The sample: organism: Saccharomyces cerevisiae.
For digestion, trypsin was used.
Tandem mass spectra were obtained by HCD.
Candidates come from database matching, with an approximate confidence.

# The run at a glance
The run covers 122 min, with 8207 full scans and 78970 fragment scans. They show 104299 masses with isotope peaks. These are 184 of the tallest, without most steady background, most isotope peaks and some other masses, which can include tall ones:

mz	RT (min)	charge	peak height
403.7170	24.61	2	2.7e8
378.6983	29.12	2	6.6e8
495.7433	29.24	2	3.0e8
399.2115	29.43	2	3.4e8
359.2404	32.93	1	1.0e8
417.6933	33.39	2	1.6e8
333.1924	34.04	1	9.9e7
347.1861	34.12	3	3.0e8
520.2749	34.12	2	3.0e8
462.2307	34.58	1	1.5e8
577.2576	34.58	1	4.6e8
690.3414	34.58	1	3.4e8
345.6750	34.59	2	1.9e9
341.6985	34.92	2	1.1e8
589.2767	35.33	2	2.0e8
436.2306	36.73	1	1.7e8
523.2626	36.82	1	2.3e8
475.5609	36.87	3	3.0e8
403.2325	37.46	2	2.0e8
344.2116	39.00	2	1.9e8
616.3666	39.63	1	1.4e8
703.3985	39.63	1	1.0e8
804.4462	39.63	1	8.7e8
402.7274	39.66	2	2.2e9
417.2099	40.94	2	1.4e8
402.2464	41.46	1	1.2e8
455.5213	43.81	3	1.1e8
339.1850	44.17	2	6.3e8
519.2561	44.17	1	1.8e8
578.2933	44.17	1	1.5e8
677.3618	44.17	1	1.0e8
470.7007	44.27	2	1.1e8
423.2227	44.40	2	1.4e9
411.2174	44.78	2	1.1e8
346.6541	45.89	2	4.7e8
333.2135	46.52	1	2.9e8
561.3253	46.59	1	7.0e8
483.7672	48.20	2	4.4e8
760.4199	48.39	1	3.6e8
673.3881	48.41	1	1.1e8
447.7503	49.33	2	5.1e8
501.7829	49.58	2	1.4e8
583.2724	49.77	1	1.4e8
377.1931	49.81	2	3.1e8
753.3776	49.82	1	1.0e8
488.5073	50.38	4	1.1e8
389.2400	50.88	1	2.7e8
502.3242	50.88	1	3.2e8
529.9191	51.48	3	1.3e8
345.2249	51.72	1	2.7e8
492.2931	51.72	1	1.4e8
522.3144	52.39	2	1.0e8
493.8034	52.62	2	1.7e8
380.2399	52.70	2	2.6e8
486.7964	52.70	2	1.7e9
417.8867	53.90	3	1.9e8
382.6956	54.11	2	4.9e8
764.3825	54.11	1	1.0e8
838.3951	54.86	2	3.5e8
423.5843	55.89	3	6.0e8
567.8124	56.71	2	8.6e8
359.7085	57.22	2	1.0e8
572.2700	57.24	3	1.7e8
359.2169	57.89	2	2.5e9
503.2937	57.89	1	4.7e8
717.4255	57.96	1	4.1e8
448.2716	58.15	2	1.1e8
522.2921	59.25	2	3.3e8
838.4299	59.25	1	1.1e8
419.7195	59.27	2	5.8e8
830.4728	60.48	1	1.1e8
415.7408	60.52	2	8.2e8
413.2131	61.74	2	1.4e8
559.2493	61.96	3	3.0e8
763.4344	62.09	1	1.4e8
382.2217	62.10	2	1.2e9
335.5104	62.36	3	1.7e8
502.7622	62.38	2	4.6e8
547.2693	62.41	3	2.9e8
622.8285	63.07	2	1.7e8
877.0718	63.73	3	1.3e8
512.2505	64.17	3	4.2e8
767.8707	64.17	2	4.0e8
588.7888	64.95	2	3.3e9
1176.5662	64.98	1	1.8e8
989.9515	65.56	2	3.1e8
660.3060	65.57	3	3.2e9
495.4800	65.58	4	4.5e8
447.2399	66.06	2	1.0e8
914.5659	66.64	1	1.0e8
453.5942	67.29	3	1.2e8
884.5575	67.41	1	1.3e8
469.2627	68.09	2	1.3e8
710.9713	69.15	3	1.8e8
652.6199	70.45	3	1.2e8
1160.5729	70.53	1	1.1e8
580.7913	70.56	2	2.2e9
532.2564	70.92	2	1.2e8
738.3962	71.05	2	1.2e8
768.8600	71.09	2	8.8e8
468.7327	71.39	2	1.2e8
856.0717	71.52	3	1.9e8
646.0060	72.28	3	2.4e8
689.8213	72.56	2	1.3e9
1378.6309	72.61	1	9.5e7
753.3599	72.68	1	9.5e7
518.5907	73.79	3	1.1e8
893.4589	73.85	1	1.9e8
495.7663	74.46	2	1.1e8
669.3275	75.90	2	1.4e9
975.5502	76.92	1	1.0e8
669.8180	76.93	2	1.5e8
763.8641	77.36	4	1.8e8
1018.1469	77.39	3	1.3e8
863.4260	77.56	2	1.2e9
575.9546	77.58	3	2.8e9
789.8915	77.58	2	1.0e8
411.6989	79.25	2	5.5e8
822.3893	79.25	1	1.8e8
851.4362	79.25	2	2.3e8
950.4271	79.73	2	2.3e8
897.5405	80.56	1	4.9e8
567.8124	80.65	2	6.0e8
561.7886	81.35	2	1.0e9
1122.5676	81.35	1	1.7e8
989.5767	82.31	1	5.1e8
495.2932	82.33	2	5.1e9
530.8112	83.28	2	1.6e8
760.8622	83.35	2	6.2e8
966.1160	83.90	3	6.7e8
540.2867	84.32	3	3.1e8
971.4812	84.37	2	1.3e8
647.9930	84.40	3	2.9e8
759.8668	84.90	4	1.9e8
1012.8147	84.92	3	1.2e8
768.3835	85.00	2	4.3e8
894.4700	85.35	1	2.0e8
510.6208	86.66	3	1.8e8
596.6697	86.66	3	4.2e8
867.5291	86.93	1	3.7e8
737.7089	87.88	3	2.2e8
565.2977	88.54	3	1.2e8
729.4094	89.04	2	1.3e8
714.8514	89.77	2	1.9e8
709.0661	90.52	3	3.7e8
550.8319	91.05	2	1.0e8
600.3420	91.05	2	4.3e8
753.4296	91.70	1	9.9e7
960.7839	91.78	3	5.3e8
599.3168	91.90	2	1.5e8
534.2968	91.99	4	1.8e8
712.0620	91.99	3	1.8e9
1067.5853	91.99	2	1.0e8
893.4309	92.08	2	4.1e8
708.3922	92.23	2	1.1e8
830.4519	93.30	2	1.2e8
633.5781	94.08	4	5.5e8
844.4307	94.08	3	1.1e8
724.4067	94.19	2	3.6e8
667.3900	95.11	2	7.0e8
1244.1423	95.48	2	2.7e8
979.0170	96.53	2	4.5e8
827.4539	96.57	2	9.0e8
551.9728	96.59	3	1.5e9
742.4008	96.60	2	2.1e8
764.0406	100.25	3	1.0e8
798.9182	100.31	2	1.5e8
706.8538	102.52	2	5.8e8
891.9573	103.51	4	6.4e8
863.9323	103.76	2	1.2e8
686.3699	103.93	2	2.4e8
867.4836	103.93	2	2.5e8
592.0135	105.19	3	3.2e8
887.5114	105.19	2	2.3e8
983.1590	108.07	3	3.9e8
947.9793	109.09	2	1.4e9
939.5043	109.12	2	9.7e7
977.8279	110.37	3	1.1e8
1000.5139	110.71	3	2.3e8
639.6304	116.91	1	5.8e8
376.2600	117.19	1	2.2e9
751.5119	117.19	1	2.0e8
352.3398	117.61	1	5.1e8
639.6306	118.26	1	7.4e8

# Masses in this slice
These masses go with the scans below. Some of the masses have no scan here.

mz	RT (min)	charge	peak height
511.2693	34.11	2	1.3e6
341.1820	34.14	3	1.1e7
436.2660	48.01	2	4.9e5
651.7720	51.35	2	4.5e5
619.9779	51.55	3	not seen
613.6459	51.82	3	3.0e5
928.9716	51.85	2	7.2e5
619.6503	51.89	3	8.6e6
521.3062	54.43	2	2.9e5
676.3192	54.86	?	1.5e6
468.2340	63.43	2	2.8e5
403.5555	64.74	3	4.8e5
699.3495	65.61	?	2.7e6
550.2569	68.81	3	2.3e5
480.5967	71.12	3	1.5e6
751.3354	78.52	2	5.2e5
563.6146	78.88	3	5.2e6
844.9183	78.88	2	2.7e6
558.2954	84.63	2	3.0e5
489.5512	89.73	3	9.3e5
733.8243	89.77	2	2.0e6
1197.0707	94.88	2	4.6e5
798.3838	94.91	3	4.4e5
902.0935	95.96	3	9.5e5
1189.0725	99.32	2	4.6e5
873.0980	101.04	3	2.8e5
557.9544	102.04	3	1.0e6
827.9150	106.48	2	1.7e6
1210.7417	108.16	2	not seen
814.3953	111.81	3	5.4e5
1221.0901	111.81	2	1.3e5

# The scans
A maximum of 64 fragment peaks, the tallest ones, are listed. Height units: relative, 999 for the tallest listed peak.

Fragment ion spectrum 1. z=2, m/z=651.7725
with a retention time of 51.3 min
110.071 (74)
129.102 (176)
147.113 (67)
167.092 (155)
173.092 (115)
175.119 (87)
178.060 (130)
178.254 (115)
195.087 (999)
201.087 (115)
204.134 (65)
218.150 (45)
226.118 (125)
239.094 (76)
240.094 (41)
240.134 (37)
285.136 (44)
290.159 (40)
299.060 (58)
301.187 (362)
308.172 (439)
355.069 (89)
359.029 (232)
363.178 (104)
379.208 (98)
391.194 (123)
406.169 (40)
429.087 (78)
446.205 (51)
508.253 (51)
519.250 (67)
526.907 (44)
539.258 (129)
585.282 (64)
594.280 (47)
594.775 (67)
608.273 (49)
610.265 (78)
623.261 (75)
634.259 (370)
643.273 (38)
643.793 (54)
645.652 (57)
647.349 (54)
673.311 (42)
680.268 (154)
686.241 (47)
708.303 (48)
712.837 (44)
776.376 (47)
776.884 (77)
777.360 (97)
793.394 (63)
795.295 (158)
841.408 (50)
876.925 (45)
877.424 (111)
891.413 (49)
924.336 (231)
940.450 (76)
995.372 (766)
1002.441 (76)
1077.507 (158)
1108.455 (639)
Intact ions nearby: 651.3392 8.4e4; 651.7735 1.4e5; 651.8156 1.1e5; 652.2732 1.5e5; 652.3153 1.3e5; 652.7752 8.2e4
Top hit: GHLAEDC[+71.0371]DSER (0.90)
Fragment ions: immonium H = 110.071; a2 = 167.092; int(AE-CO) = 173.092; y1 = 175.119; b2 = 195.087; int(AE) = 201.087; b3-H2O = 290.159; b3 = 308.172; b4 = 379.208; y3 = 391.194; b5 = 508.253; y10^2 = 623.261; y5 = 680.268; y6 = 795.295; y7 = 924.336; y8 = 995.372; y9 = 1108.455

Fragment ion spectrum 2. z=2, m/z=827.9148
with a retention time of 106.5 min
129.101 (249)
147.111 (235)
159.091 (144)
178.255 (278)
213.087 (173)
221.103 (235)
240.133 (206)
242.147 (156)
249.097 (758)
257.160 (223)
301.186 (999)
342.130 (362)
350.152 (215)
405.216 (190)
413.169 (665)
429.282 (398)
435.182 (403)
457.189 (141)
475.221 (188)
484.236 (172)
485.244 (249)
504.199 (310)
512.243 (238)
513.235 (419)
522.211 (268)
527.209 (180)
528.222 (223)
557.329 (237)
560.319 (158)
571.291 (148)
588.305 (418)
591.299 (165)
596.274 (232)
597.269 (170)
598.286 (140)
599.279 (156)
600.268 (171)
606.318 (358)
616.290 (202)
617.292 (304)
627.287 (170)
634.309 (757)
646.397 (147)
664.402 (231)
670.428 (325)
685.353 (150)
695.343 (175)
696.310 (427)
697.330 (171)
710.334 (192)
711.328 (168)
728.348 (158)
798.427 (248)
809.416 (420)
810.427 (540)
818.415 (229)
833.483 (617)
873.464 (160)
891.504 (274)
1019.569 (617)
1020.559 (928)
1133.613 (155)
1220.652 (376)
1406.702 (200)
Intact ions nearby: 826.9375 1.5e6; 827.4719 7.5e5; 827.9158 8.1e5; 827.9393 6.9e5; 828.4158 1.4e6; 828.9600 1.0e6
Top hit: [Gln->pyro-Glu]-QHWSIEFNALDALK (0.90)
Fragment ions: y1 = 147.111; immonium W = 159.091; a2 = 221.103; b2 = 249.097; b3 = 435.182; b4-H2O = 504.199; b8^2 = 513.235; b4 = 522.211; b10-H2O^2 = 596.274; b5-H2O = 617.292; y12-NH3^2 = 695.343; y8 = 891.504; y10 = 1133.613; y11 = 1220.652

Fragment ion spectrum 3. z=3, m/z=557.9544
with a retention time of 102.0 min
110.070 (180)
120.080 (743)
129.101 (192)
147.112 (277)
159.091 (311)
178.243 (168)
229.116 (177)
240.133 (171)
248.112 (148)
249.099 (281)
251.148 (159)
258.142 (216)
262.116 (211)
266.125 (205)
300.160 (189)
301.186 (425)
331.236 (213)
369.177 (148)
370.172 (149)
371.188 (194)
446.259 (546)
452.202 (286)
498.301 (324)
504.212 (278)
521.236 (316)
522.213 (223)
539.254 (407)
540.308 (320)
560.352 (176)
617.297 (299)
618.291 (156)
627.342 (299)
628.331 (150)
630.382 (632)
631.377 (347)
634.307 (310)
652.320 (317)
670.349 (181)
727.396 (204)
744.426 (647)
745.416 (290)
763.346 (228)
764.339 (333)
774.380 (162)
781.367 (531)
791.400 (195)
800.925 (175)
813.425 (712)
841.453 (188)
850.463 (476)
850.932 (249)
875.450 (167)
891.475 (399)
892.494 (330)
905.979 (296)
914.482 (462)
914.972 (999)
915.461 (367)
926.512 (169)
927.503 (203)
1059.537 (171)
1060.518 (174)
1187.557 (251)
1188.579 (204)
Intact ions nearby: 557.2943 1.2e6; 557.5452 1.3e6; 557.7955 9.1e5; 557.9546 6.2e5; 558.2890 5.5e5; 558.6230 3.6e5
Compared with scan 2, the neutral mass is about 17.03 Da heavier. The peaks in common include that scan's y1. Shifted by that mass: scan 2's b2 to 266.125, b3 to 452.202.
Top hit: QHWSIEFNALDALK (0.99)
Fragment ions: immonium H = 110.070; immonium F = 120.080; y1-H2O = 129.101; y1 = 147.112; immonium W = 159.091; b2-H2O = 248.112; b2-NH3 = 249.099; b2 = 266.125; y3 = 331.236; y4 = 446.259; b3 = 452.202; b4-H2O = 521.236; b4-NH3 = 522.213; y6 = 630.382; b5-H2O = 634.307; b5 = 652.320; y7-NH3 = 727.396; y7 = 744.426; b6-H2O = 763.346; b6-NH3 = 764.339; b6 = 781.367

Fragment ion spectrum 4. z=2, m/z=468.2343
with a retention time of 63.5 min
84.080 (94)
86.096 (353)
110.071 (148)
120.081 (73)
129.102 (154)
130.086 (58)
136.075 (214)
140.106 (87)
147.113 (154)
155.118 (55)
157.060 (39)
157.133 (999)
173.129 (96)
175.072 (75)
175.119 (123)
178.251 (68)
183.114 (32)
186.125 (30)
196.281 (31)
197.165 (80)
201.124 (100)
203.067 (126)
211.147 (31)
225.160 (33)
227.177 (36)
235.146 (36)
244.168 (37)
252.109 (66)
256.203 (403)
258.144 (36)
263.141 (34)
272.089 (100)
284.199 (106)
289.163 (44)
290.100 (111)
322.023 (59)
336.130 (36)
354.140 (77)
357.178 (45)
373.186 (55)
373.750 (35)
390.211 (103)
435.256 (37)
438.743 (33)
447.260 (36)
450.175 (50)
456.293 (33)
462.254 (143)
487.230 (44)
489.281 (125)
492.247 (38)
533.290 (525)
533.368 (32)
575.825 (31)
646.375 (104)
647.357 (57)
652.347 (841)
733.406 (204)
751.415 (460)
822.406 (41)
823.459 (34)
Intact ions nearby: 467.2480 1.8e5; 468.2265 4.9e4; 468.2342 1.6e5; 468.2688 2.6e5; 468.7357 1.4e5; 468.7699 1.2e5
Top hit: SDSIALC[+71.0371]R (0.90)
Fragment ions: immonium L/I = 86.096; a2 = 175.072; y1 = 175.119; b2 = 203.067; b3-H2O = 272.089; b3 = 290.100; y3 = 462.254; y4 = 533.290; y5 = 646.375; y6 = 733.406

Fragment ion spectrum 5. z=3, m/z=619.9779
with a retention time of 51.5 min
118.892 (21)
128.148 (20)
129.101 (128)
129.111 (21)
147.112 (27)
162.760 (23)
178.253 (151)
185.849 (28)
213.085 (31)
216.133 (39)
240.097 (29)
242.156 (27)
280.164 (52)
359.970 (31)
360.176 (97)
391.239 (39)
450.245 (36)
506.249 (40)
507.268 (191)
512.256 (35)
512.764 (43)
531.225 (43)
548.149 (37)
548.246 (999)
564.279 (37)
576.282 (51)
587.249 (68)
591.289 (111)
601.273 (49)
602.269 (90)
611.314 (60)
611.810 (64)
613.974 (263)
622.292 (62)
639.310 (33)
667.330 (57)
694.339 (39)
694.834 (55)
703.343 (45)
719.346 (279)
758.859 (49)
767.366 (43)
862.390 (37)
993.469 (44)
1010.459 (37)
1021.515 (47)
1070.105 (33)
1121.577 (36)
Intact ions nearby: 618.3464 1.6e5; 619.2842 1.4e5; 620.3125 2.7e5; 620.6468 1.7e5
Top hit: QPVQQQQSSKPN[Deamidated]FGAGR (0.90)
Fragment ions: y7^2 = 360.176; y5 = 507.268; b5-NH3 = 564.279; precursor-H2O^3 = 613.974; y6 = 622.292; y12^2 = 639.310; b12-H2O^2 = 667.330; y13-H2O^2 = 694.339; y13-NH3^2 = 694.834; y13^2 = 703.343; y7 = 719.346; y14-NH3^2 = 758.859; y14^2 = 767.366; b9-H2O = 993.469; y10 = 1021.515; b10-H2O = 1121.577

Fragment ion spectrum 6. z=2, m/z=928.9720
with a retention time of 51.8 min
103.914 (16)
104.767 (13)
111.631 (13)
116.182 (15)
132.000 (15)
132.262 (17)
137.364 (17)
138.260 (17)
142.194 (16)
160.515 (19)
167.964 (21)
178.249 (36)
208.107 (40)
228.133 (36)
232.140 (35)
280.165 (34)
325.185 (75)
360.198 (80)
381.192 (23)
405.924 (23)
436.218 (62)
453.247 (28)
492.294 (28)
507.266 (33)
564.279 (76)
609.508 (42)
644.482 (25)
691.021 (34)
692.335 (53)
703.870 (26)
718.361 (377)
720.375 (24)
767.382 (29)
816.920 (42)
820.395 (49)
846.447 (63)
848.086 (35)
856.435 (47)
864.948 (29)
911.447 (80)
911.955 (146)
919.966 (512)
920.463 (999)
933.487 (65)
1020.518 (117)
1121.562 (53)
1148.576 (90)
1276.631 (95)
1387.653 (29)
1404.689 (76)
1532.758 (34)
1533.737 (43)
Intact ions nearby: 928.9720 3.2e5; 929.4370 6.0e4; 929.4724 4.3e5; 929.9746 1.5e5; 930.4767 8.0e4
Compared with scan 5, this peptide measures about 0.98 Da lighter. The peaks in common include scan 5's y5. Shifted by that mass: that scan's y7 to 718.361, y10 to 1020.518.
Top hit: QPVQQQQSSKPNFGAGR (0.99)
Fragment ions: b2-H2O = 208.107; int(VQ) = 228.133; y2 = 232.140; b3 = 325.185; y4 = 360.198; b4-NH3 = 436.218; b4 = 453.247; y5 = 507.266; b5-NH3 = 564.279; b6-NH3 = 692.335; y7 = 718.361; b7-NH3 = 820.395; y8 = 846.447; y16-NH3^2 = 856.435; y16^2 = 864.948; precursor-H2O^2 = 919.966; precursor-NH3^2 = 920.463; y9 = 933.487; y10 = 1020.518; b10-H2O = 1121.562; y11 = 1148.576; y12 = 1276.631; y13-NH3 = 1387.653; y13 = 1404.689; y14 = 1532.758

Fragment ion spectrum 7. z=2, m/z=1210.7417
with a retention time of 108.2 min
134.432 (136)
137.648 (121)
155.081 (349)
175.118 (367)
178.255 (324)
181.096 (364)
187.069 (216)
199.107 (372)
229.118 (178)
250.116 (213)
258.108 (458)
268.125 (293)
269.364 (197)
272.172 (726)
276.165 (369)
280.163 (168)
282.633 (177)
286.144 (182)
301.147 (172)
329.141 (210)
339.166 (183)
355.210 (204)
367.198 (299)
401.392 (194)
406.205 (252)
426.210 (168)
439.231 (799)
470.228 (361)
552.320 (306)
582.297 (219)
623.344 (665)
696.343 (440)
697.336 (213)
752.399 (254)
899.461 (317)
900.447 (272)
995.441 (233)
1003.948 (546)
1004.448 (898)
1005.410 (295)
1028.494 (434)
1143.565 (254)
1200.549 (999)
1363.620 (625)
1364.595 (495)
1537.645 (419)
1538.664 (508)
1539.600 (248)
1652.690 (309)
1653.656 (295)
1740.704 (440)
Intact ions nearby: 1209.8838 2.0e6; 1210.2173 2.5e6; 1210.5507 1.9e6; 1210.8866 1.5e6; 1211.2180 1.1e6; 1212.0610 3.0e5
Top hit: unknown

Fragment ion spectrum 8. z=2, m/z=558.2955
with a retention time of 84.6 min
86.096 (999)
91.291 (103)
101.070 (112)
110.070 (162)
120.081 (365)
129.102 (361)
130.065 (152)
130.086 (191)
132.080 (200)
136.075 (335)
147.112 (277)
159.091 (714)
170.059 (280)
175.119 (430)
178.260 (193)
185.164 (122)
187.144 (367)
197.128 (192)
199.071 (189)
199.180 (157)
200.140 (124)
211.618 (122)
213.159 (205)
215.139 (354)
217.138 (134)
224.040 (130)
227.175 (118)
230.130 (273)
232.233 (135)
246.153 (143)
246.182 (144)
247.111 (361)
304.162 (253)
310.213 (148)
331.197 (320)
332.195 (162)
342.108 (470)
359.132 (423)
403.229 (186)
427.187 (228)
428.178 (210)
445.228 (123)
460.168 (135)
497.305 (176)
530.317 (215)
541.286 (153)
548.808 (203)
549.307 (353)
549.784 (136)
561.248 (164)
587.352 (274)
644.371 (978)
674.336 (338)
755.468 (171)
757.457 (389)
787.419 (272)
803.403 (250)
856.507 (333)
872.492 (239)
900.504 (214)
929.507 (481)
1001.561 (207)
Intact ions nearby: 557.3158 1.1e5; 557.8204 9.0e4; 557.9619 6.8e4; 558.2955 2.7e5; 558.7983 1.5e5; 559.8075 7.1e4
Top hit: WGDIGALANAK (0.99)
Fragment ions: immonium L/I = 86.096; y1-H2O = 129.102; y1-NH3 = 130.086; y1 = 147.112; immonium W = 159.091; y2-H2O = 200.140; y3 = 332.195; b3 = 359.132; y4 = 403.229; precursor-NH3^2 = 549.784; y6 = 587.352; y7 = 644.371; y8 = 757.457; y9 = 872.492; y10 = 929.507

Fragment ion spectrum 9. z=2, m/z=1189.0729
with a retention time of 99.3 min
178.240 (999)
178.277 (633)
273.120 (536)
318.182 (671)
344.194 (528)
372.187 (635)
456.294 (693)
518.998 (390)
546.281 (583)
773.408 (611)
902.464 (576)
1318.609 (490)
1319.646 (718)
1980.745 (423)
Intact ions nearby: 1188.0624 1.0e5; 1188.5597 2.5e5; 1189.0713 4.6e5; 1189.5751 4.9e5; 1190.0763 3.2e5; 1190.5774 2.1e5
Top hit: GTNVLMADGSIEC[+71.0371]IENIEVGNK (0.90)
Fragment ions: b3 = 273.120; y3 = 318.182; a4 = 344.194; b4 = 372.187; y5 = 546.281; y7 = 773.408; y8 = 902.464; y11 = 1318.609

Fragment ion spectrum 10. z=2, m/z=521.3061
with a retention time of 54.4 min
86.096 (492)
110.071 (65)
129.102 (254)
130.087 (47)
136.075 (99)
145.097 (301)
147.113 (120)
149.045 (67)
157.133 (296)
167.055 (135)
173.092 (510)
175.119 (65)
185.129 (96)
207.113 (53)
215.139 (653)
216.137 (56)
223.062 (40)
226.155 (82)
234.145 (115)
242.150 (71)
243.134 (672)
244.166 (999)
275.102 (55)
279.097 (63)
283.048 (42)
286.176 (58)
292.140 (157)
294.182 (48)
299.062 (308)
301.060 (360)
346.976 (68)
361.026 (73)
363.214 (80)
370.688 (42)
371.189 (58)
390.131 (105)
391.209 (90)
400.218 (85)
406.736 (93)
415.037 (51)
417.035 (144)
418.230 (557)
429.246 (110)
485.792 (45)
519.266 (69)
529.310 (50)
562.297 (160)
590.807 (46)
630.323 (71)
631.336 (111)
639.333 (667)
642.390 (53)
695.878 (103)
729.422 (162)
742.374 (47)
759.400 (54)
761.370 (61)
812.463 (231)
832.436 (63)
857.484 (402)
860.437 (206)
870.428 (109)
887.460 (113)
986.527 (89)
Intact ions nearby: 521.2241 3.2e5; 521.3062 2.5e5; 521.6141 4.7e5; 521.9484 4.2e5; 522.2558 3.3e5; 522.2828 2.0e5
Top hit: AIGASIERPK (0.99)
Fragment ions: immonium L/I = 86.096; y1-H2O = 129.102; y1-NH3 = 130.087; y1 = 147.113; a2 = 157.133; b2 = 185.129; y2-H2O = 226.155; b3 = 242.150; y2 = 244.166; b5 = 400.218; y8^2 = 429.246; y9^2 = 485.792; y4 = 529.310; y5 = 642.390; y6 = 729.422; y8 = 857.484

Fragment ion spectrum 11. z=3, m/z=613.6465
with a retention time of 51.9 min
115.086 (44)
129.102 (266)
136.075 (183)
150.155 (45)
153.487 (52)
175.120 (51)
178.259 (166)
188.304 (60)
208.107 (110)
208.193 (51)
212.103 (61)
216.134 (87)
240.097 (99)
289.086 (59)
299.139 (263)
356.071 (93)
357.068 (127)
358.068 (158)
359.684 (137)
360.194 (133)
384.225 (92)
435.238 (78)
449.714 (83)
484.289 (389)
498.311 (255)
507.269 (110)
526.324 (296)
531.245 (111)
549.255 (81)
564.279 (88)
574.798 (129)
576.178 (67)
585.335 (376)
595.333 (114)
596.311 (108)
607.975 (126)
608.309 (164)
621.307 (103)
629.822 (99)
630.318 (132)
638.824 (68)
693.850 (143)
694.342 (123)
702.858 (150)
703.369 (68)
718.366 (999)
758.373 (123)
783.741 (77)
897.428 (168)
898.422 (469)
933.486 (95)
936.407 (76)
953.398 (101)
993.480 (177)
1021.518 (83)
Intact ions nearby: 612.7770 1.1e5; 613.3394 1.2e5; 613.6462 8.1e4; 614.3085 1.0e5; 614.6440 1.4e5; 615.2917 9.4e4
Top hit: not identified

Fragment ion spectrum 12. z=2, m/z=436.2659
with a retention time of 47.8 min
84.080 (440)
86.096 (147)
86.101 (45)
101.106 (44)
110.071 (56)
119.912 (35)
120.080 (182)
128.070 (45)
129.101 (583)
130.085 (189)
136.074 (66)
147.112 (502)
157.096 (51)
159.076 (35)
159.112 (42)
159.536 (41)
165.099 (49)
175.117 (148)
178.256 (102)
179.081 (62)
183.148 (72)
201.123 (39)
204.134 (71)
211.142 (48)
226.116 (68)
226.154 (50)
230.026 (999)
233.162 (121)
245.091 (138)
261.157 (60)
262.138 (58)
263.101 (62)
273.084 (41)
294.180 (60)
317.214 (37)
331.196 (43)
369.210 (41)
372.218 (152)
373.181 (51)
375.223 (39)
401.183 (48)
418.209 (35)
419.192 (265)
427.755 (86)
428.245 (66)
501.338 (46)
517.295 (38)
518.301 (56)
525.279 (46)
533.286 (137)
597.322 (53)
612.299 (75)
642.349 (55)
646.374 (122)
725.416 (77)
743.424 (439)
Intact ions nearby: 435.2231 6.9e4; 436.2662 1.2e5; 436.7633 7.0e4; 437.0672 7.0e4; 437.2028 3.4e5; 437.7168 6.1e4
Top hit: KPISALDK (0.90)
Fragment ions: immonium K-NH3 = 84.080; immonium L/I = 86.096; a1 = 101.106; y1-H2O = 129.101; y1-NH3 = 130.085; y1 = 147.112; b2 = 226.154; y2 = 262.138; int(PISA) = 369.210; y7^2 = 372.218; y3 = 375.223; precursor-NH3^2 = 427.755; y4-H2O = 428.245; y5 = 533.286; int(PISALD) = 597.322; y6 = 646.374; b7 = 725.416; y7 = 743.424

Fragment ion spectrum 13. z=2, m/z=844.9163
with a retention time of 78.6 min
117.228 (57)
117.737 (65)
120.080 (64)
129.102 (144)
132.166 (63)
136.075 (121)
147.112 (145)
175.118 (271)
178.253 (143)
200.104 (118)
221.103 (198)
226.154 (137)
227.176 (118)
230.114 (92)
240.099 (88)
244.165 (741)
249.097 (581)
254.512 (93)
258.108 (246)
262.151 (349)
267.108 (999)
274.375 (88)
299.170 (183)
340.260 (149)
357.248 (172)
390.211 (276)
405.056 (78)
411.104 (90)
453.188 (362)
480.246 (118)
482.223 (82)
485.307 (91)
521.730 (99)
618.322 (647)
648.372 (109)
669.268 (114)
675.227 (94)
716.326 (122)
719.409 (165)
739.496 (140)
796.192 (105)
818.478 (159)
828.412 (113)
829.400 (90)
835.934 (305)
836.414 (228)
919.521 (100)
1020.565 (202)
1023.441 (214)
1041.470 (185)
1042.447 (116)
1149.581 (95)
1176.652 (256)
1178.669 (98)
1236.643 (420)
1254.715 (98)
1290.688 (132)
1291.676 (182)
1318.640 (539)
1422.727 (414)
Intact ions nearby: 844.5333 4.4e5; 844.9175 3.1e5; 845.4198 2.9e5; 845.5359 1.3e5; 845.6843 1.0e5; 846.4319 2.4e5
Top hit: EHWSETTVAYQLPK (0.99)
Fragment ions: y1-H2O = 129.102; immonium Y = 136.075; y1 = 147.112; y2-H2O = 226.154; y2 = 244.165; b2-H2O = 249.097; b2 = 267.108; y3 = 357.248; b3 = 453.188; y4 = 485.307; y5 = 648.372; b5 = 669.268; y6 = 719.409; y7 = 818.478; precursor-NH3^2 = 836.414; y8 = 919.521; y9 = 1020.565; b9-H2O = 1023.441; b9 = 1041.470; y11 = 1236.643; y12 = 1422.727

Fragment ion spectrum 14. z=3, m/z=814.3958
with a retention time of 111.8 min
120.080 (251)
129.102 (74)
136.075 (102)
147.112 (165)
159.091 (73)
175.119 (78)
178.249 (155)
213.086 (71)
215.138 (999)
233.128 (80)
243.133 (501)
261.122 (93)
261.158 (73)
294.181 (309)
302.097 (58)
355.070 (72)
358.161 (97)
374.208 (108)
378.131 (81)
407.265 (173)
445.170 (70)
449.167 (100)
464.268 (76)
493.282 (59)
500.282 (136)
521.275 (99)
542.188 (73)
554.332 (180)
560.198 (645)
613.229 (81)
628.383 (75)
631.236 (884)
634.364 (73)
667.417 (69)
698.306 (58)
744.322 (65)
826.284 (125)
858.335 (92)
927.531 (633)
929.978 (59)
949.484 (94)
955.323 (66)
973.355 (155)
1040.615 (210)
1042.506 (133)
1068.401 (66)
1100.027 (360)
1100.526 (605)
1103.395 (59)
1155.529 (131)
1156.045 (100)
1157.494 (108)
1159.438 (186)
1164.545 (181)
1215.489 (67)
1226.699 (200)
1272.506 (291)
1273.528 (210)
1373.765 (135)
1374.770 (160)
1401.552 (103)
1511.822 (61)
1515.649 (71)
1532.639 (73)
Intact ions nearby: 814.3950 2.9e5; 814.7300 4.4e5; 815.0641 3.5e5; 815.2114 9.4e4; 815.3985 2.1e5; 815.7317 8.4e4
Top hit: LEDGEEEEHFWLPYLFLFK (0.99)
Fragment ions: immonium F = 120.080; y1-H2O = 129.102; immonium Y = 136.075; y1 = 147.112; immonium W = 159.091; a2 = 215.138; int(PY-CO) = 233.128; b2 = 243.133; int(PY) = 261.122; int(LF) = 261.158; y2 = 294.181; int(EDG) = 302.097; b3 = 358.161; int(LPY) = 374.208; y3 = 407.265; y7^2 = 464.268; int(PYLF) = 521.275; y4 = 554.332; y5 = 667.417; y7 = 927.531; y14^2 = 949.484; y8 = 1040.615; y16^2 = 1042.506; b9 = 1068.401; y17^2 = 1100.027; y17^2 isotope = 1100.526; y18-H2O^2 = 1155.529; y18^2 = 1164.545; b10 = 1215.489; y9 = 1226.699; y10 = 1373.765; y10 isotope = 1374.770; b11 = 1401.552

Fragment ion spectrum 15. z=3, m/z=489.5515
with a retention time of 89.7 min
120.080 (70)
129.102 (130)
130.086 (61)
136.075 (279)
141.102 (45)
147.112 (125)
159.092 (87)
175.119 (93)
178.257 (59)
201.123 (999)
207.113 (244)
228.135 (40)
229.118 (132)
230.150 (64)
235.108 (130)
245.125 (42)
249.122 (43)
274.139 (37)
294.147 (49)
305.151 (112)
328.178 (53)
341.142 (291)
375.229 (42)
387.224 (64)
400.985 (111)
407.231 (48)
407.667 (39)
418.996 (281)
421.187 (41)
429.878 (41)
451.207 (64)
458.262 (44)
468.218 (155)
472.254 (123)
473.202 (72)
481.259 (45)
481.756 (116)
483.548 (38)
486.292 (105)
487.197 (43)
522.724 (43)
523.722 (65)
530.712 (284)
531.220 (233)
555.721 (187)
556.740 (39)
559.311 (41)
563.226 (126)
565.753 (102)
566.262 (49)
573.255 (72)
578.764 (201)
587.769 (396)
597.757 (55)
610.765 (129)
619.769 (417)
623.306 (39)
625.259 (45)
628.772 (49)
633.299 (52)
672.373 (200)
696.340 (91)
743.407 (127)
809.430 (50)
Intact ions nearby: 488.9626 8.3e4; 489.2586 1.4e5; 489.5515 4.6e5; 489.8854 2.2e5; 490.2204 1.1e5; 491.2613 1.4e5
Top hit: DILSVDYTDIM[Oxidation]K and a calcium ion in place of two protons (+37.947 Da), position not fixed by the fragments (0.90)
Fragment ions: y1-H2O = 129.102; y1-NH3 = 130.086; immonium Y = 136.075; y1 = 147.112; a2 = 201.123; b2 = 229.118; y2-CH4SO = 230.150; y2 = 294.147; y3 = 407.231; y11^3 = 451.207; y4-CH4SO = 458.262; precursor-CH4SO^3 = 468.218; precursor-H2O^3 = 483.548; y5-CH4SO = 559.311; y9^2 = 563.226; y10-CH4SO^2 = 587.769; y10-H2O^2 = 610.765; y10^2 = 619.769; y5 = 623.306

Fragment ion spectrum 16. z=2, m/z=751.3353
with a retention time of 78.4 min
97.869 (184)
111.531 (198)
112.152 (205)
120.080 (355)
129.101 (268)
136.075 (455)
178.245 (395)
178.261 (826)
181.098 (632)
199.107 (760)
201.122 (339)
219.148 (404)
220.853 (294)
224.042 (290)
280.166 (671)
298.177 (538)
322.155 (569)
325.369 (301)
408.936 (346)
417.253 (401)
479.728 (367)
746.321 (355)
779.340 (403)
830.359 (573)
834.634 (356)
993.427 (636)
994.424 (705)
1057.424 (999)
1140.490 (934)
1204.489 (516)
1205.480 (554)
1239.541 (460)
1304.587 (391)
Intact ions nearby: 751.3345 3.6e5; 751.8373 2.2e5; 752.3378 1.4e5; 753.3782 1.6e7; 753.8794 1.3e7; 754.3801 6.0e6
Top hit: PTVFYDVNEDM[Oxidation]R (0.90)
Fragment ions: immonium F = 120.080; immonium Y = 136.075; b2-H2O = 181.098; b2 = 199.107; b3-H2O = 280.166; b3 = 298.177; y2 = 322.155; y6 = 779.340; y7-CH4SO = 830.359; y8-CH4SO = 993.427; y8-CH4SO isotope = 994.424; y8 = 1057.424; y9-CH4SO = 1140.490; y9 = 1204.489

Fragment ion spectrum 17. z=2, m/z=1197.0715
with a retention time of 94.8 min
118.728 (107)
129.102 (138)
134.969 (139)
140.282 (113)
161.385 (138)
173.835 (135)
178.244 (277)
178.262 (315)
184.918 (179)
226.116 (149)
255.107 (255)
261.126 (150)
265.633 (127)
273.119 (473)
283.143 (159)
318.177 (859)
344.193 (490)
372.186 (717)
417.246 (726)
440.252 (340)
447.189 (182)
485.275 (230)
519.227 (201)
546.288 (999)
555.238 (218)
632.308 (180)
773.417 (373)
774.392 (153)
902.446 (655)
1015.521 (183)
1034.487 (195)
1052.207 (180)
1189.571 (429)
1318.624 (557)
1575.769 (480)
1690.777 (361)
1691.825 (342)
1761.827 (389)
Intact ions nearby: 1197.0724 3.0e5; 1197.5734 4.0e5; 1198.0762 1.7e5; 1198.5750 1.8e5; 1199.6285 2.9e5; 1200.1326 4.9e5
Compared with scan 9, the neutral mass is about 16.00 Da heavier. Recurring here: scan 9's b3, b4, y3, y5, y7, y8 and y11.
Top hit: GTNVLM[+15.9949]ADGSIEC[+71.0371]IENIEVGNK (0.90)
Fragment ions: y1-H2O = 129.102; b3-H2O = 255.107; int(LM[+15.9949]) = 261.126; b3 = 273.119; y3 = 318.177; a4 = 344.193; b4 = 372.186; y4 = 417.246; int(LM[+15.9949]AD) = 447.189; b5 = 485.275; y5 = 546.288; b6 = 632.308; y7 = 773.417; y8 = 902.446; y10 = 1189.571; y11 = 1318.624; y14 = 1575.769; y15 = 1690.777; y16 = 1761.827

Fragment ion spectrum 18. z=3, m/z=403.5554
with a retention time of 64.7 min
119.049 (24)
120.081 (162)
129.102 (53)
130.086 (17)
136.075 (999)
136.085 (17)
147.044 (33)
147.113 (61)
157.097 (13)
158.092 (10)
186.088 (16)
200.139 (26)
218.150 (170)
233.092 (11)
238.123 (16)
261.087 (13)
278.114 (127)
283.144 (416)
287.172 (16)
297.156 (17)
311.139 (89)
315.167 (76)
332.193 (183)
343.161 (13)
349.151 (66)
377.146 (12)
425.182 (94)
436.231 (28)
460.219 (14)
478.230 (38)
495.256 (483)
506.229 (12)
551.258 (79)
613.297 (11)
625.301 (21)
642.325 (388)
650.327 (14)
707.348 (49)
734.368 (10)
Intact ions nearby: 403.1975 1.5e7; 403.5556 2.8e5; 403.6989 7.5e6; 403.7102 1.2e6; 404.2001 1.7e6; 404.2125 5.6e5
Top hit: FTIISNEEKK (0.60) or another sequence or form (0.40)
Fragment ions: immonium F = 120.081; y1-H2O = 129.102; y1-NH3 = 130.086; y1 = 147.113; y5-H2O^2 = 315.167; y6 = 734.368

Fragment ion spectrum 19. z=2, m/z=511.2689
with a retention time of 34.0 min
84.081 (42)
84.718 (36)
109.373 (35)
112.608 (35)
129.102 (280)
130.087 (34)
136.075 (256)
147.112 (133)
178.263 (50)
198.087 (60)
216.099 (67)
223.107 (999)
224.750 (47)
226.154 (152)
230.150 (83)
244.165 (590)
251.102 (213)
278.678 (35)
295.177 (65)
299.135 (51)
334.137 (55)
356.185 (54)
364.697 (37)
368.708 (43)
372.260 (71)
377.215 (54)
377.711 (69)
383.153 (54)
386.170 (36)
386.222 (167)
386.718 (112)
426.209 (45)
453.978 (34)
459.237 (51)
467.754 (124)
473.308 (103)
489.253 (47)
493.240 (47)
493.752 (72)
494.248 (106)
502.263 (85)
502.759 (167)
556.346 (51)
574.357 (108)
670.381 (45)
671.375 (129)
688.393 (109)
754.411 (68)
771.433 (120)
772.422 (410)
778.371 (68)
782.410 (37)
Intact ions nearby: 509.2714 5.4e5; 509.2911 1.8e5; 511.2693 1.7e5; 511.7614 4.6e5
Top hit: SYT[Dehydrated]NTTKPK (0.85) or another sequence or form (0.15)
Fragment ions: immonium K-NH3 = 84.081; y1-H2O = 129.102; y1-NH3 = 130.087; immonium Y = 136.075; y1 = 147.112; int(T[Dehydrated]N) = 198.087; int(NT) = 216.099; a2 = 223.107; y2-H2O = 226.154; int(TK) = 230.150; y2 = 244.165; b2 = 251.102; y5-H2O^2 = 278.678; int(T[Dehydrated]NT) = 299.135; b3 = 334.137; y3 = 372.260; y7-H2O^2 = 377.215; y7-NH3^2 = 377.711; y7^2 = 386.222; y8-NH3^2 = 459.237; y8^2 = 467.754; y4 = 473.308; precursor-H2O^2 = 502.263; precursor-NH3^2 = 502.759; y5-H2O = 556.346; y5 = 574.357; y6-H2O = 670.381; y6-NH3 = 671.375; y6 = 688.393; y7-NH3 = 754.411; y7 = 771.433; b7 = 778.371

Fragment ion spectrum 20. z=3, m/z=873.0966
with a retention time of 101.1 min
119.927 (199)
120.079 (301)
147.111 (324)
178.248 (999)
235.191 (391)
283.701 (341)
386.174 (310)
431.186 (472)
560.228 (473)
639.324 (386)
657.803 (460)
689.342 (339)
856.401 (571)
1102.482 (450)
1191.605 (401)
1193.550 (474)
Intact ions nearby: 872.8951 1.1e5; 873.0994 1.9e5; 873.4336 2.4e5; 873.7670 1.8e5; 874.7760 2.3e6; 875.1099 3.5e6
Top hit: no peptide assigned

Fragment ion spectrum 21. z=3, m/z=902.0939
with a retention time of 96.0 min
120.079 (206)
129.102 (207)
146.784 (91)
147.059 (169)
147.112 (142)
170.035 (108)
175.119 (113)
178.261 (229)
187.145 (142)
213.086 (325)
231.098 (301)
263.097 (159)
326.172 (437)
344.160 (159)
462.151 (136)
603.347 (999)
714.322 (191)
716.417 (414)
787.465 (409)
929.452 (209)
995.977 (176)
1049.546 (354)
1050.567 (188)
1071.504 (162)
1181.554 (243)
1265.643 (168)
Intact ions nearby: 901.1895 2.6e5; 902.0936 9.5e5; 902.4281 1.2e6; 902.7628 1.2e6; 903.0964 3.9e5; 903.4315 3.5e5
Top hit: ETIC[+71.0371]TIDGKEYDSEFDAISQQLK (0.90)
Fragment ions: immonium F = 120.079; y1-H2O = 129.102; y1 = 147.112; b2-H2O = 213.086; b2 = 231.098; b3-H2O = 326.172; y5 = 603.347; y6 = 716.417; y7 = 787.465; y16^2 = 929.452; y9 = 1049.546; y11 = 1265.643

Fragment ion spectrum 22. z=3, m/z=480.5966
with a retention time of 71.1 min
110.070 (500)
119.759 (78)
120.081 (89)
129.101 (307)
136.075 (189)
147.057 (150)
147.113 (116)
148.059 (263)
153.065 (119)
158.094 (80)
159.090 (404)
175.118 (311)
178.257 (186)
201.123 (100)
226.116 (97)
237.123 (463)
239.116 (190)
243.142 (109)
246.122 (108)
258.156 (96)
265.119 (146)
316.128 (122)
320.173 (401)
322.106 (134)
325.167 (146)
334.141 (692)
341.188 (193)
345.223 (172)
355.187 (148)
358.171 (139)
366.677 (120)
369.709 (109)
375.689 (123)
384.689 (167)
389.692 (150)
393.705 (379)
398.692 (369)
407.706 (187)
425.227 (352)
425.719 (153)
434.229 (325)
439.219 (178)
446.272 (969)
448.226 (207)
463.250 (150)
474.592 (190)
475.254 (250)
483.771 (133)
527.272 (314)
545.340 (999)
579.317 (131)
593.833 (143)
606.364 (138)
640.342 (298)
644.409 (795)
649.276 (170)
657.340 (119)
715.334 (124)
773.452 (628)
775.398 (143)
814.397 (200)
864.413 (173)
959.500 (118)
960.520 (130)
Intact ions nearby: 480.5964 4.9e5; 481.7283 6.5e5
Top hit: HTNKWEVVTGIR (0.99)
Fragment ions: immonium H = 110.070; y1-NH3 = 158.094; immonium W = 159.090; y1 = 175.118; int(VT) = 201.123; b2 = 239.116; int(WE) = 316.128; a3 = 325.167; y3 = 345.223; b6-H2O^2 = 389.692; b6^2 = 398.692; b7-H2O^2 = 439.219; y4 = 446.272; b7^2 = 448.226; precursor-H2O^3 = 474.592; y5 = 545.340; y6 = 644.409; y7 = 773.452

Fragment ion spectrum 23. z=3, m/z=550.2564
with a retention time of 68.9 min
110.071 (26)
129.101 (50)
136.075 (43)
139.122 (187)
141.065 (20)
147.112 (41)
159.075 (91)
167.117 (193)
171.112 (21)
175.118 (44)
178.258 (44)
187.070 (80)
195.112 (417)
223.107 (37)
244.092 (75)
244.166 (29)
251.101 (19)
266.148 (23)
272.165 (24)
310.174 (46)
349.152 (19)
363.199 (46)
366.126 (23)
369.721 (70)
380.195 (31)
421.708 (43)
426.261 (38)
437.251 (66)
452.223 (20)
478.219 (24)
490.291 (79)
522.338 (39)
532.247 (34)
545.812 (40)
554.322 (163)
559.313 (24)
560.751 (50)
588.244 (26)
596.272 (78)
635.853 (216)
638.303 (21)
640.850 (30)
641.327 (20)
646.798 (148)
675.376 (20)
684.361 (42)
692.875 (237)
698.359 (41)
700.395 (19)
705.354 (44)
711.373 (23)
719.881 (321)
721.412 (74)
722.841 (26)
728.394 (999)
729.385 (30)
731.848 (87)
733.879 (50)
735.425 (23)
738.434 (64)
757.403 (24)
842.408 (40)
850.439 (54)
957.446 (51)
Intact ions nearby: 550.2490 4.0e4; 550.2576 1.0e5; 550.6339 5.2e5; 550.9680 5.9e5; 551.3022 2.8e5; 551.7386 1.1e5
Top hit: DAGLTAYN[Deamidated]HNIDTSR (0.99)
Fragment ions: immonium H = 110.071; immonium Y = 136.075; a2 = 159.075; y1 = 175.118; b2 = 187.070; b3 = 244.092; y3 = 363.199; y7^2 = 421.708; y4 = 478.219; y9^2 = 560.751; y10^2 = 596.272; y11^2 = 646.798; y6 = 705.354; y13-H2O^2 = 722.841; y13^2 = 731.848; y7 = 842.408; y8 = 957.446

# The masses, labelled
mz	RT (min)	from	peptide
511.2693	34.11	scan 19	SYT[Dehydrated]NTTKPK
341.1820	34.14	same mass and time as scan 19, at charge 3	SYT[Dehydrated]NTTKPK
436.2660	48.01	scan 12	KPISALDK
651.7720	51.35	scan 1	GHLAEDC[+71.0371]DSER
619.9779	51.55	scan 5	QPVQQQQSSKPN[Deamidated]FGAGR
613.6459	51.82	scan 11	unknown
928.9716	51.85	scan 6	QPVQQQQSSKPNFGAGR
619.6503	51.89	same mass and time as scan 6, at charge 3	QPVQQQQSSKPNFGAGR
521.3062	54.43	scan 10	AIGASIERPK
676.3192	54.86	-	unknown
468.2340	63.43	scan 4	SDSIALC[+71.0371]R
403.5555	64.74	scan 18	FTIISNEEKK (uncertain)
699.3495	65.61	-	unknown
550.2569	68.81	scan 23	DAGLTAYN[Deamidated]HNIDTSR
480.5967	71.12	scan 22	HTNKWEVVTGIR
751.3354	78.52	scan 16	PTVFYDVNEDM[Oxidation]R
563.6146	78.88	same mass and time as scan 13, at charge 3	EHWSETTVAYQLPK
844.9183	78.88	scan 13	EHWSETTVAYQLPK
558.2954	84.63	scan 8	WGDIGALANAK
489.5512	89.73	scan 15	DILSVDYTDIM[Oxidation]K + a calcium ion in place of two protons (+37.947 Da) (site open)
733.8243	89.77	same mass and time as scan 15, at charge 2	DILSVDYTDIM[Oxidation]K plus a calcium ion in place of two protons (+37.947 Da), site not determined
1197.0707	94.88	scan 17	GTNVLM[+15.9949]ADGSIEC[+71.0371]IENIEVGNK
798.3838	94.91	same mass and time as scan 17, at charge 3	GTNVLM[+15.9949]ADGSIEC[+71.0371]IENIEVGNK
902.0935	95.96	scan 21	ETIC[+71.0371]TIDGKEYDSEFDAISQQLK
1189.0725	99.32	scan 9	GTNVLMADGSIEC[+71.0371]IENIEVGNK
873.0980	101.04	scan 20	unknown
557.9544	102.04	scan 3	QHWSIEFNALDALK
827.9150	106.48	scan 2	[Gln->pyro-Glu]-QHWSIEFNALDALK
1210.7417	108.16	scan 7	unknown
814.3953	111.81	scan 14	LEDGEEEEHFWLPYLFLFK
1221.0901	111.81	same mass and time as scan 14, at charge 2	LEDGEEEEHFWLPYLFLFK